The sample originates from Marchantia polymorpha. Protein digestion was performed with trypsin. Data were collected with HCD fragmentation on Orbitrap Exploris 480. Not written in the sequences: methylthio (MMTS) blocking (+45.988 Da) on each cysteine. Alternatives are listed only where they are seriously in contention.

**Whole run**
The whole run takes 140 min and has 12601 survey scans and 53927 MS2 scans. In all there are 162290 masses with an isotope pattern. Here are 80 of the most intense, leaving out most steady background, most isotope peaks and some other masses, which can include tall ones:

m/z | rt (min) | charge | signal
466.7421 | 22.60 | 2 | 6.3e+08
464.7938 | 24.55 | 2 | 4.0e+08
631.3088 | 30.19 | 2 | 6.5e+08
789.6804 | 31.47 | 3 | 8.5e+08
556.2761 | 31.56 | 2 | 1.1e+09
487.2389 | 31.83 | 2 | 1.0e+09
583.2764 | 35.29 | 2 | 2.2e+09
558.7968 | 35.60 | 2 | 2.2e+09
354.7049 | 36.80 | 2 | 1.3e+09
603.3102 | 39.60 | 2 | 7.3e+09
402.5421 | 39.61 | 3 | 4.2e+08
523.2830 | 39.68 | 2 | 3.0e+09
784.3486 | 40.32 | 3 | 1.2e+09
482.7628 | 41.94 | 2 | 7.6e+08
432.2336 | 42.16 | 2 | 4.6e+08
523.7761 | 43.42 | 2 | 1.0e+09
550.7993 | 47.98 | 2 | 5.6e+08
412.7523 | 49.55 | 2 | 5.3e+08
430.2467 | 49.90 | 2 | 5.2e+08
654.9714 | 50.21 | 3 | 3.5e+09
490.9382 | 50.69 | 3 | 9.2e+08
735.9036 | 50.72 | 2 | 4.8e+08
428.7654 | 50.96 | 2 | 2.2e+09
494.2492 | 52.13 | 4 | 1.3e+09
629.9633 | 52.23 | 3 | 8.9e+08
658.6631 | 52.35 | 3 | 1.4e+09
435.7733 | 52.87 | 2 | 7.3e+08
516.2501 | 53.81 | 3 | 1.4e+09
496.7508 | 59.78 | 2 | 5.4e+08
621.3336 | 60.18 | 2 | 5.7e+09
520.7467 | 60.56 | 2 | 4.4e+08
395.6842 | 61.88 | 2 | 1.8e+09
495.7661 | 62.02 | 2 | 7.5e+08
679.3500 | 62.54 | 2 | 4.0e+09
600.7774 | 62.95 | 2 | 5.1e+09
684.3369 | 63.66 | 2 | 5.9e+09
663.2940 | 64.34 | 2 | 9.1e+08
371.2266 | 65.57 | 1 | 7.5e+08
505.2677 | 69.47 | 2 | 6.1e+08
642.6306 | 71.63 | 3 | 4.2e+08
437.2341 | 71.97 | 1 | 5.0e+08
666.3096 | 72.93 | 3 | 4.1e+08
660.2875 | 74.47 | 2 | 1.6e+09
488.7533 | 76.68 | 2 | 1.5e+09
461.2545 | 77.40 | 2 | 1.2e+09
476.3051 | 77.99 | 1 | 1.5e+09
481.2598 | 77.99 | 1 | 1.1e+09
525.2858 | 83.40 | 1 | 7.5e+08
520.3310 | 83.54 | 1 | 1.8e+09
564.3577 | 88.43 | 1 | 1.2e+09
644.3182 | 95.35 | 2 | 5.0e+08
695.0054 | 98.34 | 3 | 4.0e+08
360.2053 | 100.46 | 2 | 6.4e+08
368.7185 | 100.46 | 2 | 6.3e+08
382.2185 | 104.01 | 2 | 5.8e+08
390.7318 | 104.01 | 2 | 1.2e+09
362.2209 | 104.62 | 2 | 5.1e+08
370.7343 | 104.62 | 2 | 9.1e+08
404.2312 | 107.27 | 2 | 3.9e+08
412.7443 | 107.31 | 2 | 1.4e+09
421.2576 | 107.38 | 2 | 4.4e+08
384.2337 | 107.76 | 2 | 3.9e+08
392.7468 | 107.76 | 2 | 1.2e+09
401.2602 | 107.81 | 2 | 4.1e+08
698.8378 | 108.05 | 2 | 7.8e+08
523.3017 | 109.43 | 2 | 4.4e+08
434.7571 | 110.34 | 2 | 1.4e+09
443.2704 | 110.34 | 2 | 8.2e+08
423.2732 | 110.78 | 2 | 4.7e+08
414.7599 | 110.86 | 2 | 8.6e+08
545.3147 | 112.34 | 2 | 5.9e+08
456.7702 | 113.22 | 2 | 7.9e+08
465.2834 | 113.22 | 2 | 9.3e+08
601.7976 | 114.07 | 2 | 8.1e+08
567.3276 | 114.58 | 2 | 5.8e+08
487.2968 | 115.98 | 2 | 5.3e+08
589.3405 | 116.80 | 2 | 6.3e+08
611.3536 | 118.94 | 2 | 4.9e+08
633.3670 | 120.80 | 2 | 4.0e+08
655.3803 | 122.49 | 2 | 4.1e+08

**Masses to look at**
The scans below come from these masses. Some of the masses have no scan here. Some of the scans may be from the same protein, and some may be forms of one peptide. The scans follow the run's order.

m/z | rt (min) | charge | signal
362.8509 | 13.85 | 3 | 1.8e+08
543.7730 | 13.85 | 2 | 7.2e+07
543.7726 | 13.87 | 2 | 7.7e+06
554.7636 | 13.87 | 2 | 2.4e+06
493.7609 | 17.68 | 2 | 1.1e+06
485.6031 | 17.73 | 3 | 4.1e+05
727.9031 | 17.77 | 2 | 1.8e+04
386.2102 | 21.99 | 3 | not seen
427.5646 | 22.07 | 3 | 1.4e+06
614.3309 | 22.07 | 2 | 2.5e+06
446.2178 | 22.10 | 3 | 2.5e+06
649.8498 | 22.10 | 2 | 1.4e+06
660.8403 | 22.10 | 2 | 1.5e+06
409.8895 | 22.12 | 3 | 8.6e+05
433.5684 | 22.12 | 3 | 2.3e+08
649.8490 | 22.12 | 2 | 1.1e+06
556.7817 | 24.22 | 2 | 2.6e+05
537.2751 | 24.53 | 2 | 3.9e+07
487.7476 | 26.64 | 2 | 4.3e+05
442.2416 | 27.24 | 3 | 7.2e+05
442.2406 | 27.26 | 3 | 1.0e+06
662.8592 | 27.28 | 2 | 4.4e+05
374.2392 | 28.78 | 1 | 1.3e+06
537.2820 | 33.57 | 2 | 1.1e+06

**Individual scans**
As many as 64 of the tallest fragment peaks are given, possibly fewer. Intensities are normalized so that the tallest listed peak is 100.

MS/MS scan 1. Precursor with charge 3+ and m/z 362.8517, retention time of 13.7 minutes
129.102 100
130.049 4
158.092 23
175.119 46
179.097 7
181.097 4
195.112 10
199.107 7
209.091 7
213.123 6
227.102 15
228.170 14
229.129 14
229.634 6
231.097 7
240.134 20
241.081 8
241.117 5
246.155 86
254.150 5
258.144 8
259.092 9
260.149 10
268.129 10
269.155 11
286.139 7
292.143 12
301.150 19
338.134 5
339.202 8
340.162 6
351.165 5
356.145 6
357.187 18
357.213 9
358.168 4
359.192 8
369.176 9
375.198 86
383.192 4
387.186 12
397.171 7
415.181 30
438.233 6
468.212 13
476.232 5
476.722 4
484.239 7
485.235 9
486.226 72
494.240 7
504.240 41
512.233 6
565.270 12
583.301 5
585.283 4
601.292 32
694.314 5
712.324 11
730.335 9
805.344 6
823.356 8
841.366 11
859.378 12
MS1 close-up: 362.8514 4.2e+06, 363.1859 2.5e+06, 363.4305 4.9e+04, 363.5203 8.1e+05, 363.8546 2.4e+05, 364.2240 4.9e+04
Labelled peaks: 175.119 (y1), 246.155 (y2), 375.198 (y3), 504.240 (y4), 601.292 (y5), 301.150 (y5^2), 730.335 (y6), 859.378 (y7), 494.240 (y8^2), 228.170 (b2), 357.213 (b3), 158.092 (y1-NH3), 229.129 (y2-NH3), 357.187 (y3-H2O), 358.168 (y3-NH3), 179.097 (y3-H2O^2), 486.226 (y4-H2O), 292.143 (y5-H2O^2), 712.324 (y6-H2O), 841.366 (y7-H2O), 485.235 (y8-H2O^2), 339.202 (b3-H2O), 199.107 (internal EP-CO), 209.091 (internal EP-H2O), 227.102 (internal EP), 231.097 (internal EE-CO), 240.134 (internal KE-H2O), 241.081 (internal EE-H2O), 258.144 (internal KE), 259.092 (internal EE), 338.134 (internal EEP-H2O), 356.145 (internal EEP), 369.176 (internal KEE-H2O), 387.186 (internal KEE), 484.239 (internal KEEP)
Peptide: VKEEPEEAR
P(correct): 99%
Source protein: Uncharacterized protein (AXG93_4486s1110, A0A176W938)

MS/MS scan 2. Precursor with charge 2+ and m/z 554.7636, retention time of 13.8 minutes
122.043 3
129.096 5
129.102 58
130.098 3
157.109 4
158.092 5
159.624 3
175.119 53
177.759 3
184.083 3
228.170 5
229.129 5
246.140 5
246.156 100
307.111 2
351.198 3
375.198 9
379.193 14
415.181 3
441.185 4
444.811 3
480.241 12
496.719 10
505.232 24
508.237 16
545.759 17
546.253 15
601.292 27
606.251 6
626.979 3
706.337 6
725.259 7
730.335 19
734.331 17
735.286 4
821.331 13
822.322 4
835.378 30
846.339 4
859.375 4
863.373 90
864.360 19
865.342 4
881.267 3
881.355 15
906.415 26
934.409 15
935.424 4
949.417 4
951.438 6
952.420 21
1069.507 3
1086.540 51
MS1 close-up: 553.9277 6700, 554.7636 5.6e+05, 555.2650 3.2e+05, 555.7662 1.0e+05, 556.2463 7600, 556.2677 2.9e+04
Compared with scan 1, this peptide measures about 21.98 Da heavier. Recurring here: scan 1's b2, y1, y2, y3, y5 and y6. Moved by the same mass, divided by the ion's charge: scan 1's b3 to 379.193, y7 to 881.355, y8^2 to 505.232.
Labelled peaks: 175.119 (y1), 246.156 (y2), 375.198 (y3), 601.292 (y5), 730.335 (y6), 881.355 (y7), 441.185 (y7^2), 505.232 (y8^2), 228.170 (b2), 379.193 (b3), 508.237 (b4), 734.331 (b6), 863.373 (b7), 934.409 (b8), 157.109 (y1-H2O), 158.092 (y1-NH3), 229.129 (y2-NH3), 496.719 (y8-NH3^2), 846.339 (b7-NH3), 351.198 (a3), 480.241 (a4), 706.337 (a6), 835.378 (a7), 906.415 (a8), 545.759 (prec-H2O^2), 546.253 (prec-NH3^2)
Peptide: VKEEPEEAR, carrying a sodium ion in place of a proton (+21.982 Da) at an undetermined site
P(correct): 90%
Source protein: Uncharacterized protein (AXG93_4486s1110, A0A176W938)

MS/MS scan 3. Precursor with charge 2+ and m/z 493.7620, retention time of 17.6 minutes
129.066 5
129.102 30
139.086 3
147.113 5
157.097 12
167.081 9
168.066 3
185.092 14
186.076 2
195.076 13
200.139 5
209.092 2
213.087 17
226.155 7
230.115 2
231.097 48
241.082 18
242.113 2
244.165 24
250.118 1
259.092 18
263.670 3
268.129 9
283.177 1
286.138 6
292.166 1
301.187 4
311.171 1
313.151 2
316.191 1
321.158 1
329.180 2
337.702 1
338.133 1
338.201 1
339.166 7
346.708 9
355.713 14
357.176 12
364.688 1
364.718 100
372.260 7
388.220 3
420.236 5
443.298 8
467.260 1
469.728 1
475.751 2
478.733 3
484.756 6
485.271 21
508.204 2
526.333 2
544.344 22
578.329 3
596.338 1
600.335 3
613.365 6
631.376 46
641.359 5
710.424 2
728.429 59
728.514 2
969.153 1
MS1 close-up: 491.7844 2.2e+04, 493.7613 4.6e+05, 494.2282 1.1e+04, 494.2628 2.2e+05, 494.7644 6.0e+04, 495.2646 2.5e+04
Labelled peaks: 147.113 (y1), 244.165 (y2), 372.260 (y3), 443.298 (y4), 544.344 (y5), 631.376 (y6), 316.191 (y6^2), 728.429 (y7), 364.718 (y7^2), 259.092 (b2), 129.102 (y1-H2O), 226.155 (y2-H2O), 526.333 (y5-H2O), 263.670 (y5-H2O^2), 613.365 (y6-H2O), 710.424 (y7-H2O), 355.713 (y7-H2O^2), 420.236 (y8-H2O^2), 241.082 (b2-H2O), 338.133 (b3-H2O), 231.097 (a2), 484.756 (prec-H2O^2), 157.097 (internal PS-CO), 167.081 (internal PS-H2O), 185.092 (internal PS), 200.139 (internal AK), 268.129 (internal PST-H2O), 283.177 (internal TAK-H2O), 286.138 (internal PST), 301.187 (internal TAK), 357.176 (internal PSTA), 388.220 (internal STAK), 485.271 (internal PSTAK)
Peptide: EEPSTAKPK
P(correct): 99%
Source protein: Uncharacterized protein (AXG93_4486s1110, A0A176W938)

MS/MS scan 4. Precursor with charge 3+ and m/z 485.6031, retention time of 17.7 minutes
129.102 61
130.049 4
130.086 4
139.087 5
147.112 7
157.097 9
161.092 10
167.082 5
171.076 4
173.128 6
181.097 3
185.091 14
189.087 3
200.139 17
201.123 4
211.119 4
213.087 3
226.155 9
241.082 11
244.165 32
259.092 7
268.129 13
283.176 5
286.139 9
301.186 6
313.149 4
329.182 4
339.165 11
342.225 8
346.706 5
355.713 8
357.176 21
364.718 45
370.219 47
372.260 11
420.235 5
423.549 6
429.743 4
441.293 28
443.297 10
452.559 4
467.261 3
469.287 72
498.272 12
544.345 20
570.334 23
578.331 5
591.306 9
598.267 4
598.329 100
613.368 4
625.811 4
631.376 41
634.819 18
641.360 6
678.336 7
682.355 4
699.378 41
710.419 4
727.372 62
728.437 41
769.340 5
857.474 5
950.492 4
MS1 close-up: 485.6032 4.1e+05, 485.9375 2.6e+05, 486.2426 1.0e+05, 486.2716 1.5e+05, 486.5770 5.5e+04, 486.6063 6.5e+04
Against scan 3, this peptide measures about 468.28 Da heavier. Shared peaks include scan 3's y1, y2, y3, y4, y5, y6 and y7^2. Shifted by that mass: scan 3's b2 to 727.372 (b7 here).
Labelled peaks: 147.112 (y1), 244.165 (y2), 372.260 (y3), 443.297 (y4), 544.345 (y5), 631.376 (y6), 364.718 (y7^2), 857.474 (y8), 370.219 (b4), 469.287 (b5), 598.329 (b6), 727.372 (b7), 129.102 (y1-H2O), 130.086 (y1-NH3), 226.155 (y2-H2O), 613.368 (y6-H2O), 710.419 (y7-H2O), 355.713 (y7-H2O^2), 420.235 (y8-H2O^2), 211.119 (b2-NH3), 342.225 (a4), 441.293 (a5), 570.334 (a6), 699.378 (a7), 157.097 (internal PS-CO), 161.092 (internal ST-CO), 167.082 (internal PS-H2O), 171.076 (internal ST-H2O), 185.091 (internal PS), 189.087 (internal ST), 200.139 (internal AK), 241.082 (internal EE-H2O), 259.092 (internal EE), 268.129 (internal PST-H2O), 283.176 (internal TAK-H2O), 286.139 (internal PST), 301.186 (internal TAK), 357.176 (internal PSTA)
Peptide: RAAAVEEPSTAKPK
P(correct): 99%
Source protein: Uncharacterized protein (AXG93_4486s1110, A0A176W938)

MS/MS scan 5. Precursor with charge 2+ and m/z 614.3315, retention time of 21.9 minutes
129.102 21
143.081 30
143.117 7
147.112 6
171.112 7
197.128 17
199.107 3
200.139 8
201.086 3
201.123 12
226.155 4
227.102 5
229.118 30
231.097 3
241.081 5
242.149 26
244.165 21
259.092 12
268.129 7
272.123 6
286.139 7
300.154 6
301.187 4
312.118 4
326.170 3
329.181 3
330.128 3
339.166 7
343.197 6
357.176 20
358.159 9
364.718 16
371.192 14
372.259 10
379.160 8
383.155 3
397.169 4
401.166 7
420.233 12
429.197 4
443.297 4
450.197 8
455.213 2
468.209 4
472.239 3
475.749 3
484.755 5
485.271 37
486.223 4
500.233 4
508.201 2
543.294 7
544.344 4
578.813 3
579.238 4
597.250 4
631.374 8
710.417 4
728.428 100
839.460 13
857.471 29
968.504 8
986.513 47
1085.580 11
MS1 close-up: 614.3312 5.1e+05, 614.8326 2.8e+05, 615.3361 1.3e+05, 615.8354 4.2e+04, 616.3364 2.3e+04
Against scan 4, the neutral mass is about 227.14 Da lighter. The peaks in common include scan 4's y1, y2, y3, y4, y5, y6, y7^2 and y8. Shifted by that mass: scan 4's b4 to 143.081 (b2 here), b5 to 242.149 (b3 here), b6 to 371.192 (b4 here), b7 to 500.233 (b5 here).
Labelled peaks: 147.112 (y1), 244.165 (y2), 372.259 (y3), 443.297 (y4), 544.344 (y5), 631.374 (y6), 728.428 (y7), 364.718 (y7^2), 857.471 (y8), 986.513 (y9), 1085.580 (y10), 543.294 (y10^2), 578.813 (y11^2), 143.081 (b2), 242.149 (b3), 371.192 (b4), 500.233 (b5), 129.102 (y1-H2O), 226.155 (y2-H2O), 710.417 (y7-H2O), 839.460 (y8-H2O), 420.233 (y8-H2O^2), 968.504 (y9-H2O), 484.755 (y9-H2O^2), 343.197 (a4), 472.239 (a5), 143.117 (internal AV-CO), 171.112 (internal AV), 199.107 (internal EP-CO), 200.139 (internal AK), 201.123 (internal VE-CO), 227.102 (internal EP), 229.118 (internal VE), 231.097 (internal EE-CO), 241.081 (internal EE-H2O), 259.092 (internal EE), 268.129 (internal PST-H2O), 286.139 (internal PST), 300.154 (internal AVE), 301.187 (internal TAK), 357.176 (internal PSTA), 358.159 (internal VEE), 429.197 (internal AVEE), 455.213 (internal VEEP), 485.271 (internal PSTAK)
Peptide: AAVEEPSTAKPK
P(correct): 99%
Source protein: Uncharacterized protein (AXG93_4486s1110, A0A176W938)

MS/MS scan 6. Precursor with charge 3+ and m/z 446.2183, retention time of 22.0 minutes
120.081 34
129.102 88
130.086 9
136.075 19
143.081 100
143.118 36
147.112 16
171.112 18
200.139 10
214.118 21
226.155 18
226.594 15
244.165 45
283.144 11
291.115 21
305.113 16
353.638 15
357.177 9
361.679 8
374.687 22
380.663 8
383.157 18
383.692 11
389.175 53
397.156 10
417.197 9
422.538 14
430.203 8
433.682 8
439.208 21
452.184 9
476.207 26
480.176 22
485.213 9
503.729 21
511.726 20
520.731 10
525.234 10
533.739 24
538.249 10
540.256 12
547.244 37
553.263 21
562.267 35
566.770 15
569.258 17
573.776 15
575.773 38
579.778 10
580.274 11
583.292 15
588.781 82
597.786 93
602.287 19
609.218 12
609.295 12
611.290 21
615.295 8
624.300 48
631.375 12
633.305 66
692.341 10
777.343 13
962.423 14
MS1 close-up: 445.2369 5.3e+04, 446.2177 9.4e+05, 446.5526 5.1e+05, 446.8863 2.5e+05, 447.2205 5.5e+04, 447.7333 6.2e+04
Against scan 5, the neutral mass is about 108.98 Da heavier. The two peak together, so the shorter may have broken off the longer in the ion source. The peaks in common include scan 5's b2, y1, y2 and y6. Shifted by that mass, divided by the ion's charge: that scan's b4 to 480.176 (b5 here), b5 to 609.218 (b6 here), y10^2 to 597.786 (y11^2 here), y11^2 to 633.305 (y12^2 here).
Labelled peaks: 147.112 (y1), 244.165 (y2), 631.375 (y6), 562.267 (y10^2), 597.786 (y11^2), 633.305 (y12^2), 422.538 (y12^3), 143.081 (b2), 214.118 (b3), 480.176 (b5), 609.218 (b6), 547.244 (b11^2), 129.102 (y1-H2O), 130.086 (y1-NH3), 226.155 (y2-H2O), 503.729 (y9-H2O^2), 553.263 (y10-H2O^2), 588.781 (y11-H2O^2), 624.300 (y12-H2O^2), 452.184 (a5), 143.118 (internal AV-CO), 171.112 (internal AV), 200.139 (internal AK), 357.177 (internal PSTA)
Peptide: AAAVEEPSTAKPK and a calcium ion in place of two protons (+37.947 Da), position not fixed by the fragments
P(correct): 90%
Source protein: Uncharacterized protein (AXG93_4486s1110, A0A176W938)

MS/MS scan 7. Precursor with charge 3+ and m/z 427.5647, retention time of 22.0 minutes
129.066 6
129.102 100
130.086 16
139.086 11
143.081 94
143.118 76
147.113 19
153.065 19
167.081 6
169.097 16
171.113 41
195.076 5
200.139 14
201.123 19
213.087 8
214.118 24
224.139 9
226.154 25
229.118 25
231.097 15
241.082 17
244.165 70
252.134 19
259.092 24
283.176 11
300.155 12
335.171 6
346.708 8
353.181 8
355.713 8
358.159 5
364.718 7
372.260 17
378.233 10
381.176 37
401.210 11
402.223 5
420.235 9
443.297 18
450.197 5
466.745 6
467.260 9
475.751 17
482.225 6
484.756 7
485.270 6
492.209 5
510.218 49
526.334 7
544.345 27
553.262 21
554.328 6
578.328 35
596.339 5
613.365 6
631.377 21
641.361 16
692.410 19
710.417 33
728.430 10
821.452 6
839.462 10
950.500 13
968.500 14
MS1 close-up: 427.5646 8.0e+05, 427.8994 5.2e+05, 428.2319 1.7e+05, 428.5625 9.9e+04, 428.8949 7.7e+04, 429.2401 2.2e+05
Compared with scan 5, this peptide measures about 53.02 Da heavier. The two peak together, so the shorter may have broken off the longer in the ion source. The peaks in common include that scan's y1, y2, y3, y4, y5, y6, y7 and y7^2. Shifted by that mass: scan 5's b5 to 553.262 (b6 here).
Labelled peaks: 147.113 (y1), 244.165 (y2), 372.260 (y3), 443.297 (y4), 544.345 (y5), 631.377 (y6), 728.430 (y7), 364.718 (y7^2), 839.462 (y8), 420.235 (y8^2), 968.500 (y9), 484.756 (y9^2), 143.081 (b2), 214.118 (b3), 553.262 (b6), 129.102 (y1-H2O), 130.086 (y1-NH3), 226.154 (y2-H2O), 526.334 (y5-H2O), 613.365 (y6-H2O), 710.417 (y7-H2O), 355.713 (y7-H2O^2), 821.452 (y8-H2O), 950.500 (y9-H2O), 475.751 (y9-H2O^2), 300.155 (internal AVE), 485.270 (internal PSTAK)
Peptide: AAAVEE[Dehydrated]PSTAKPK
P(correct): 60%
Also possible: AAAVEEPS[Dehydrated]TAKPK (20%); AAAVEEPST[Dehydrated]AKPK (5%); other (15%)
The fragments leave the site open.
Source protein: Uncharacterized protein (AXG93_4486s1110, A0A176W938)

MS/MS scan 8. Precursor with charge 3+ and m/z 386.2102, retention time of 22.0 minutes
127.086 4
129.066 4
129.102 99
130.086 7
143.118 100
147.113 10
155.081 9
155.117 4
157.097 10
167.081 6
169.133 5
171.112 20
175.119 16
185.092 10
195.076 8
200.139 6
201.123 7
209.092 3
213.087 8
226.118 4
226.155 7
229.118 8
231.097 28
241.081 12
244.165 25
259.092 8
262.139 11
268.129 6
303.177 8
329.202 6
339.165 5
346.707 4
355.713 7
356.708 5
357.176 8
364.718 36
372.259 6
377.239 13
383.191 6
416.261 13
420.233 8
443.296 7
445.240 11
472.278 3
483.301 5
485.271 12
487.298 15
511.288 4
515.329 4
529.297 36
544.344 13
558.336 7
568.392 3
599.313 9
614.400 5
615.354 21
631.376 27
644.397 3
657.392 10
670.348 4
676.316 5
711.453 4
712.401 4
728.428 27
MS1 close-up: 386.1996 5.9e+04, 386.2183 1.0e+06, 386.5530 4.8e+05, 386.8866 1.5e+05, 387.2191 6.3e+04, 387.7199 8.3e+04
Compared with scan 5, the neutral mass is about 71.04 Da lighter. Recurring here: that scan's y1, y2, y3, y4, y5, y6, y7 and y7^2. Moved by the same mass: that scan's b3 to 171.112 (b2 here).
Labelled peaks: 147.113 (y1), 244.165 (y2), 372.259 (y3), 443.296 (y4), 544.344 (y5), 631.376 (y6), 728.428 (y7), 364.718 (y7^2), 171.112 (b2), 129.102 (y1-H2O), 130.086 (y1-NH3), 226.155 (y2-H2O), 355.713 (y7-H2O^2), 420.233 (y8-H2O^2), 143.118 (a2), 357.176 (internal PSTA), 485.271 (internal PSTAK)
Peptide: AVEEPSTAKPK
P(correct): 99%
Source protein: Uncharacterized protein (AXG93_4486s1110, A0A176W938)

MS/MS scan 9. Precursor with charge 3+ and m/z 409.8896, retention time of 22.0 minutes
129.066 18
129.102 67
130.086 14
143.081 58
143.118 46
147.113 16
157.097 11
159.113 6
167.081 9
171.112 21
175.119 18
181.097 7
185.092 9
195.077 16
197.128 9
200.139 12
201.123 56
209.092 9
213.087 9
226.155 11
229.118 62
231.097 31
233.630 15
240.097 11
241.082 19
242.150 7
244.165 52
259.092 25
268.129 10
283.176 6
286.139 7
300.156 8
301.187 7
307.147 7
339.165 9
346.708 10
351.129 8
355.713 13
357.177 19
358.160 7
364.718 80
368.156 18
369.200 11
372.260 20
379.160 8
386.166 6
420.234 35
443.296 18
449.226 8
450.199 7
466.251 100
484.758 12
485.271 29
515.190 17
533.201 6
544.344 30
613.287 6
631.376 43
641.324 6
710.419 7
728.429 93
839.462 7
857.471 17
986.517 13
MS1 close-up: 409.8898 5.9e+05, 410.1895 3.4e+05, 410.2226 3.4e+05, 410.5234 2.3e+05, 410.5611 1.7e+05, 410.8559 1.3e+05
Same neutral mass as scan 5, in a different charge state and at about the same time. Recurring here: that scan's y3, y4, y5, y6, y7, y7^2, y8 and y9.
Labelled peaks: 147.113 (y1), 244.165 (y2), 372.260 (y3), 443.296 (y4), 544.344 (y5), 631.376 (y6), 728.429 (y7), 364.718 (y7^2), 857.471 (y8), 986.517 (y9), 143.081 (b2), 242.150 (b3), 129.102 (y1-H2O), 130.086 (y1-NH3), 226.155 (y2-H2O), 710.419 (y7-H2O), 355.713 (y7-H2O^2), 839.462 (y8-H2O), 420.234 (y8-H2O^2), 484.758 (y9-H2O^2), 268.129 (internal PST-H2O), 283.176 (internal TAK-H2O), 286.139 (internal PST), 300.156 (internal AVE), 301.187 (internal TAK), 357.177 (internal PSTA), 358.160 (internal VEE), 485.271 (internal PSTAK)
Peptide: AAVEEPSTAKPK
P(correct): 99%
Source protein: Uncharacterized protein (AXG93_4486s1110, A0A176W938)

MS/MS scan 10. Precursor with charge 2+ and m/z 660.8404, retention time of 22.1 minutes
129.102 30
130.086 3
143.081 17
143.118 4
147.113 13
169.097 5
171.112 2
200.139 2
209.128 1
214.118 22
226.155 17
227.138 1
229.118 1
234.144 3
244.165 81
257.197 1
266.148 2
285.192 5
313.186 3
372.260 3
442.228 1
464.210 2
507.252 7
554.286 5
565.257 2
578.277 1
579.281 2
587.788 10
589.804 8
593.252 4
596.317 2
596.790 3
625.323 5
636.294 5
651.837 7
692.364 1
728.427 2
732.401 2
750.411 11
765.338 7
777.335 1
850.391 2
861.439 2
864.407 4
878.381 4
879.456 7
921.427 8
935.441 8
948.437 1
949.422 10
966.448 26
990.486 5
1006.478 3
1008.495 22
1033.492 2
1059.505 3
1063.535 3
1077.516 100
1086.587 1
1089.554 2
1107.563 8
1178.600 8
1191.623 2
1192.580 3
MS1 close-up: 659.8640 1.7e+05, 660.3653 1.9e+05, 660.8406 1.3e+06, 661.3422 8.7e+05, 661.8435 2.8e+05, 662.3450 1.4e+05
Relative to scan 6, the neutral mass is about 15.97 Da lighter. The peaks in common include that scan's b2, b3, y1 and y2. Moved by the same mass, divided by the ion's charge: that scan's b6 to 593.252, y10^2 to 554.286, y11^2 to 589.804, y12^2 to 625.323.
Labelled peaks: 147.113 (y1), 244.165 (y2), 372.260 (y3), 728.427 (y7), 879.456 (y8), 1008.495 (y9), 1107.563 (y10), 554.286 (y10^2), 1178.600 (y11), 589.804 (y11^2), 625.323 (y12^2), 143.081 (b2), 214.118 (b3), 313.186 (b4), 442.228 (b5), 593.252 (b6), 777.335 (b8), 878.381 (b9), 949.422 (b10), 1077.516 (b11), 587.788 (b12^2), 129.102 (y1-H2O), 130.086 (y1-NH3), 226.155 (y2-H2O), 227.138 (y2-NH3), 861.439 (y8-H2O), 990.486 (y9-H2O), 1089.554 (y10-H2O), 1059.505 (b11-H2O), 285.192 (a4), 565.257 (a6), 850.391 (a9), 921.427 (a10), 651.837 (prec-H2O^2), 143.118 (internal AV-CO), 171.112 (internal AV), 200.139 (internal AK), 229.118 (internal VE)
Peptide: AAAVEEPSTAKPK and a sodium ion in place of a proton (+21.982 Da), position not fixed by the fragments
P(correct): 90%
Source protein: Uncharacterized protein (AXG93_4486s1110, A0A176W938)

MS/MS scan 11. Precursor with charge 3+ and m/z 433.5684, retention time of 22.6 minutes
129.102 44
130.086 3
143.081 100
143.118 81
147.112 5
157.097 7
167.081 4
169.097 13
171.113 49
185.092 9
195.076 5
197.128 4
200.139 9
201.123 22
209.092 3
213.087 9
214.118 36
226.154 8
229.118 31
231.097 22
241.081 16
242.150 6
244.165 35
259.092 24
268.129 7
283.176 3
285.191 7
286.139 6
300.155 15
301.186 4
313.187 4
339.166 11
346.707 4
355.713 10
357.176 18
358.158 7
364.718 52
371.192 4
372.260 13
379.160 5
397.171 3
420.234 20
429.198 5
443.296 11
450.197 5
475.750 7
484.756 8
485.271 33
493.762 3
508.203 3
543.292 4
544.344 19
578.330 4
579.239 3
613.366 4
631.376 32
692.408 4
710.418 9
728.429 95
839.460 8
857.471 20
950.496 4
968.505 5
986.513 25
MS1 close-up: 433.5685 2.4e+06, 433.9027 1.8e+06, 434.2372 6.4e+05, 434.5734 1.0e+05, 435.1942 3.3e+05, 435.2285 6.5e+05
Compared with scan 10, the neutral mass is about 21.98 Da lighter. The peaks in common include that scan's b2, b3, b4, y1, y2, y3 and y7. Shifted by that mass, divided by the ion's charge: scan 10's y8 to 857.471, y9 to 986.513, y10^2 to 543.292.
Labelled peaks: 147.112 (y1), 244.165 (y2), 372.260 (y3), 443.296 (y4), 544.344 (y5), 631.376 (y6), 728.429 (y7), 364.718 (y7^2), 857.471 (y8), 986.513 (y9), 493.762 (y9^2), 543.292 (y10^2), 143.081 (b2), 214.118 (b3), 313.187 (b4), 129.102 (y1-H2O), 130.086 (y1-NH3), 226.154 (y2-H2O), 613.366 (y6-H2O), 710.418 (y7-H2O), 355.713 (y7-H2O^2), 839.460 (y8-H2O), 420.234 (y8-H2O^2), 968.505 (y9-H2O), 484.756 (y9-H2O^2), 285.191 (a4), 143.118 (internal AV-CO), 157.097 (internal PS-CO), 167.081 (internal PS-H2O), 171.113 (internal AV), 185.092 (internal PS), 200.139 (internal AK), 201.123 (internal VE-CO), 229.118 (internal VE), 231.097 (internal EE-CO), 241.081 (internal EE-H2O), 242.150 (internal AAV), 259.092 (internal EE), 268.129 (internal PST-H2O), 283.176 (internal TAK-H2O), 286.139 (internal PST), 300.155 (internal AVE), 301.186 (internal TAK), 357.176 (internal PSTA), 358.158 (internal VEE), 371.192 (internal AAVE), 429.198 (internal AVEE), 485.271 (internal PSTAK)
Peptide: AAAVEEPSTAKPK
P(correct): 99%
Source protein: Uncharacterized protein (AXG93_4486s1110, A0A176W938)

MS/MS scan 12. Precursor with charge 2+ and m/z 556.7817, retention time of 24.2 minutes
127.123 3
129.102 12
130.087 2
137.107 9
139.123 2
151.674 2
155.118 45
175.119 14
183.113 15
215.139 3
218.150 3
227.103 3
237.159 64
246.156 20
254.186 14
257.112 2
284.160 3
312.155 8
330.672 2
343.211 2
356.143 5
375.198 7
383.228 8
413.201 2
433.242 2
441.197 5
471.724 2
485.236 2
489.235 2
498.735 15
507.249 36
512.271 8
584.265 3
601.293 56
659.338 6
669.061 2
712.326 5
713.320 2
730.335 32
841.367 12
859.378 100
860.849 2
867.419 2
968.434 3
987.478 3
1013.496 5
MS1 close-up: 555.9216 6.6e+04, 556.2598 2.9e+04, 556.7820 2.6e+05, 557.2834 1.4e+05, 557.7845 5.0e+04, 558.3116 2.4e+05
Against scan 1, the neutral mass is about 26.02 Da heavier. Recurring here: scan 1's y1, y2, y3, y5, y6 and y7. Shifted by that mass: scan 1's b2 to 254.186, b3 to 383.228.
Labelled peaks: 175.119 (y1), 246.156 (y2), 375.198 (y3), 601.293 (y5), 730.335 (y6), 859.378 (y7), 987.478 (y8), 254.186 (b2), 383.228 (b3), 512.271 (b4), 584.265 (y5-NH3), 712.326 (y6-H2O), 841.367 (y7-H2O), 485.236 (y8-H2O^2), 237.159 (b2-NH3), 227.103 (internal EP), 356.143 (internal EEP)
Peptide: [Delta:H(2)C(2)]-VKEEPEEAR
P(correct): 55%
Also possible: other (45%)
Source protein: Uncharacterized protein (AXG93_4486s1110, A0A176W938), if the peptide is right

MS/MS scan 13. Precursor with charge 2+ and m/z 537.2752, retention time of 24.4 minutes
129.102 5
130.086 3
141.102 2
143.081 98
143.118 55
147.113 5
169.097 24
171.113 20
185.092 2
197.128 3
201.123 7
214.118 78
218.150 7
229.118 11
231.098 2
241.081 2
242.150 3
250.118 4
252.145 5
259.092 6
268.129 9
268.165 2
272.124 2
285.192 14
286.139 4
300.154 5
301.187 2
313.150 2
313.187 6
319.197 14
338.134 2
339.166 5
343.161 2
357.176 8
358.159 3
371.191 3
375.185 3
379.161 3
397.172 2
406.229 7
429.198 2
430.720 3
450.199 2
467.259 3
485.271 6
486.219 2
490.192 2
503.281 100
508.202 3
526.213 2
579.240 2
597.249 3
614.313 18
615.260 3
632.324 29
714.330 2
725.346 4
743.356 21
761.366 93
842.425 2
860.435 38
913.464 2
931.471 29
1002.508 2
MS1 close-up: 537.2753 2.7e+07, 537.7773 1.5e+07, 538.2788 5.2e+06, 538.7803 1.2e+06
Compared with scan 11, the neutral mass is about 225.15 Da lighter. Shared peaks include scan 11's b2, b3, b4 and y1. Shifted by that mass, divided by the ion's charge: that scan's y4 to 218.150 (y2 here), y5 to 319.197 (y3 here), y6 to 406.229 (y4 here), y7 to 503.281 (y5 here), y7^2 to 252.145 (y5^2 here).
Labelled peaks: 147.113 (y1), 218.150 (y2), 319.197 (y3), 406.229 (y4), 503.281 (y5), 252.145 (y5^2), 632.324 (y6), 761.366 (y7), 860.435 (y8), 430.720 (y8^2), 931.471 (y9), 1002.508 (y10), 143.081 (b2), 214.118 (b3), 313.187 (b4), 129.102 (y1-H2O), 130.086 (y1-NH3), 201.123 (y2-NH3), 301.187 (y3-H2O), 485.271 (y5-H2O), 614.313 (y6-H2O), 743.356 (y7-H2O), 842.425 (y8-H2O), 913.464 (y9-H2O), 285.192 (a4), 143.118 (internal AV-CO), 171.113 (internal AV), 185.092 (internal PS), 229.118 (internal VE), 231.098 (internal EE-CO), 241.081 (internal EE-H2O), 242.150 (internal AAV), 259.092 (internal EE), 268.129 (internal PST-H2O), 286.139 (internal PST), 300.154 (internal AVE), 357.176 (internal PSTA), 358.159 (internal VEE), 371.191 (internal AAVE), 429.198 (internal AVEE)
Peptide: AAAVEEPSTAK
P(correct): 99%
Source protein: Uncharacterized protein (AXG93_4486s1110, A0A176W938)

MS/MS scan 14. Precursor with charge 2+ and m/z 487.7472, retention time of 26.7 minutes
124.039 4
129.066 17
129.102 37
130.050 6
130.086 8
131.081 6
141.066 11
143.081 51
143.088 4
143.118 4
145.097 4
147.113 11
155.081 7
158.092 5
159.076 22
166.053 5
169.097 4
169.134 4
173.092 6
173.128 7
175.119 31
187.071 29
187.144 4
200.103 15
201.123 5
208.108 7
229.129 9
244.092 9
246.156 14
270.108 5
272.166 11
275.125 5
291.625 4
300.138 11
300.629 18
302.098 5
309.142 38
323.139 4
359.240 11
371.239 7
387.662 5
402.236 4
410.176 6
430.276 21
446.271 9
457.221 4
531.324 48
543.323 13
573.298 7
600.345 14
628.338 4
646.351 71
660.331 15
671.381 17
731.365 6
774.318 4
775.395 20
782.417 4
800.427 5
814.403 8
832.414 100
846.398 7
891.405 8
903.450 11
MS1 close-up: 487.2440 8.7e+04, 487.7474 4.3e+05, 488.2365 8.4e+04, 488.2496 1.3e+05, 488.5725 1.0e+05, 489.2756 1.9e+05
Labelled peaks: 175.119 (y1), 246.156 (y2), 359.240 (y3), 430.276 (y4), 531.324 (y5), 646.351 (y6), 775.395 (y7), 832.414 (y8), 903.450 (y9), 143.081 (b2), 200.103 (b3), 158.092 (y1-NH3), 229.129 (y2-NH3), 628.338 (y6-H2O), 814.403 (y8-H2O), 129.066 (internal AG), 145.097 (internal TA-CO), 155.081 (internal TA-H2O), 159.076 (internal GE-CO), 173.092 (internal TA), 187.071 (internal GE), 302.098 (internal GED)
Peptide: AAGEDTAIAR
P(correct): 99%
Source protein: Uncharacterized protein (AXG93_4486s1110, A0A176W938)

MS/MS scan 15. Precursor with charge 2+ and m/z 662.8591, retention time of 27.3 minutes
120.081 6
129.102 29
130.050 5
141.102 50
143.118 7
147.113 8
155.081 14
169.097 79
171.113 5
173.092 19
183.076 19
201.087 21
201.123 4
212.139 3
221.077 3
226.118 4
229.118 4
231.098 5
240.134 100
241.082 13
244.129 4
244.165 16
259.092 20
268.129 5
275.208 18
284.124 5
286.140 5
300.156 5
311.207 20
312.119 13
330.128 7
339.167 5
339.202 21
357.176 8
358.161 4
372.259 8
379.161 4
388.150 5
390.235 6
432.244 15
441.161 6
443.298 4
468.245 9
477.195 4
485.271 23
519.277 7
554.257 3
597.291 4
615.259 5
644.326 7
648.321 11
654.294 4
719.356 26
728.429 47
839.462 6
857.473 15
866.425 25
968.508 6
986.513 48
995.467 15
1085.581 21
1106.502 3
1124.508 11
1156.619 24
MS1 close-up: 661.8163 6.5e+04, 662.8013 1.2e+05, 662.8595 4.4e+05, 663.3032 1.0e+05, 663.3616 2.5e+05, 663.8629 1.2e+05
Relative to scan 11, the neutral mass is about 26.02 Da heavier. Shared peaks include that scan's y1, y2, y3, y4, y7, y8 and y9. Shifted by that mass: scan 11's b2 to 169.097, b3 to 240.134, b4 to 339.202.
Labelled peaks: 147.113 (y1), 244.165 (y2), 372.259 (y3), 443.298 (y4), 728.429 (y7), 857.473 (y8), 986.513 (y9), 1085.581 (y10), 1156.619 (y11), 169.097 (b2), 240.134 (b3), 339.202 (b4), 468.245 (b5), 597.291 (b6), 129.102 (y1-H2O), 839.462 (y8-H2O), 968.508 (y9-H2O), 141.102 (a2), 212.139 (a3), 311.207 (a4), 143.118 (internal AV-CO), 155.081 (internal TA-H2O), 171.113 (internal AV), 173.092 (internal TA), 201.123 (internal VE-CO), 229.118 (internal VE), 231.098 (internal EE-CO), 241.082 (internal EE-H2O), 259.092 (internal EE), 268.129 (internal PST-H2O), 286.140 (internal PST), 300.156 (internal AVE), 357.176 (internal PSTA), 358.161 (internal VEE), 485.271 (internal PSTAK)
Peptide: [Delta:H(2)C(2)]-AAAVEEPSTAKPK
P(correct): 85%
Also possible: other (15%)
Source protein: Uncharacterized protein (AXG93_4486s1110, A0A176W938)

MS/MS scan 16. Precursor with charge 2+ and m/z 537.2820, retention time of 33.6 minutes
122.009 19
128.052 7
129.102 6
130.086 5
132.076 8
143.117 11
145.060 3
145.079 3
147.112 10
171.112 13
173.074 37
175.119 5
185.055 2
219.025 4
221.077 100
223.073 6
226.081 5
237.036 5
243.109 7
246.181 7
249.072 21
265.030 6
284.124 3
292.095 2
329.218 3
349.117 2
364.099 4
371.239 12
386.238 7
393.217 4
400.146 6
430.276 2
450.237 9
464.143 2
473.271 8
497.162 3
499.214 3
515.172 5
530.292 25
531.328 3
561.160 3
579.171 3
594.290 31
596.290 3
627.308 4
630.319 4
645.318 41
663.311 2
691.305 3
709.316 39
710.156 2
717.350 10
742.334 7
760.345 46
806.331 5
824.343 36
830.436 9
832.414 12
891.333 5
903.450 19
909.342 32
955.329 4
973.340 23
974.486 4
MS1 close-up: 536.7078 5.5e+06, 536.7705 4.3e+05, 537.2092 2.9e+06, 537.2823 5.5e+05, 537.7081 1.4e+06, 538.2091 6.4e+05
Compared with scan 14, the neutral mass is about 99.07 Da heavier. Recurring here: scan 14's y1, y4, y5, y8 and y9.
Labelled peaks: 175.119 (y1), 430.276 (y4), 531.328 (y5), 832.414 (y8), 903.450 (y9), 974.486 (y10), 171.112 (b2), 143.117 (a2)
Peptide: VAAGEDTAIAR
P(correct): 85%
Also possible: other (15%)
Source protein: Uncharacterized protein (AXG93_4486s1110, A0A176W938)

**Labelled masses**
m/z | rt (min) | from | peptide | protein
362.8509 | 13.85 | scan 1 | VKEEPEEAR | Uncharacterized protein (A0A176W938)
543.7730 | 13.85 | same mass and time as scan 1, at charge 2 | VKEEPEEAR | Uncharacterized protein (A0A176W938)
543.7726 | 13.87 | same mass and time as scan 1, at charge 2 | VKEEPEEAR | Uncharacterized protein (A0A176W938)
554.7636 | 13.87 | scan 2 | VKEEPEEAR + a sodium ion in place of a proton (+21.982 Da) (site open) | Uncharacterized protein (A0A176W938)
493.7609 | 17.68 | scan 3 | EEPSTAKPK | Uncharacterized protein (A0A176W938)
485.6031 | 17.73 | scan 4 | RAAAVEEPSTAKPK | Uncharacterized protein (A0A176W938)
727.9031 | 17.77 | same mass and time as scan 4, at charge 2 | RAAAVEEPSTAKPK | Uncharacterized protein (A0A176W938)
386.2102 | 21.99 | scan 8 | AVEEPSTAKPK | Uncharacterized protein (A0A176W938)
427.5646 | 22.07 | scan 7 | AAAVEE[Dehydrated]PSTAKPK (site uncertain) | Uncharacterized protein (A0A176W938)
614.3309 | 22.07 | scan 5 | AAVEEPSTAKPK | Uncharacterized protein (A0A176W938)
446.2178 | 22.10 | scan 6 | AAAVEEPSTAKPK plus a calcium ion in place of two protons (+37.947 Da), site not determined | Uncharacterized protein (A0A176W938)
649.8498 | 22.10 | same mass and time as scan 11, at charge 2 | AAAVEEPSTAKPK | Uncharacterized protein (A0A176W938)
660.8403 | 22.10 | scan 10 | AAAVEEPSTAKPK with a sodium ion in place of a proton (+21.982 Da) (unlocalised) | Uncharacterized protein (A0A176W938)
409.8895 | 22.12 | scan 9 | AAVEEPSTAKPK | Uncharacterized protein (A0A176W938)
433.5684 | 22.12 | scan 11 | AAAVEEPSTAKPK | Uncharacterized protein (A0A176W938)
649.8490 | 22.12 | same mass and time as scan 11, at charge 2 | AAAVEEPSTAKPK | Uncharacterized protein (A0A176W938)
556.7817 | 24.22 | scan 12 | [Delta:H(2)C(2)]-VKEEPEEAR (uncertain) | Uncharacterized protein (A0A176W938), if the peptide is right
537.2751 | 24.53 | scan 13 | AAAVEEPSTAK | Uncharacterized protein (A0A176W938)
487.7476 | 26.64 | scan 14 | AAGEDTAIAR | Uncharacterized protein (A0A176W938)
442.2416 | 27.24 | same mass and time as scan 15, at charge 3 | [Delta:H(2)C(2)]-AAAVEEPSTAKPK | Uncharacterized protein (A0A176W938)
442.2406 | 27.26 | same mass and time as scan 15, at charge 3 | [Delta:H(2)C(2)]-AAAVEEPSTAKPK | Uncharacterized protein (A0A176W938)
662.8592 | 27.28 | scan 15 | [Delta:H(2)C(2)]-AAAVEEPSTAKPK | Uncharacterized protein (A0A176W938)
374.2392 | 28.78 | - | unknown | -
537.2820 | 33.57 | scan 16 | VAAGEDTAIAR | Uncharacterized protein (A0A176W938)

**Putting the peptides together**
- Scans 1, 2, 3, 4, 5, 6, 7, 8, 9, 10, 11, 13, 14, 15 and 16: 9 peptides of Uncharacterized protein (AXG93_4486s1110, A0A176W938). These scans cover residues 392-415 and 420-428 of its 557 residues. Scan 12 may belong here too.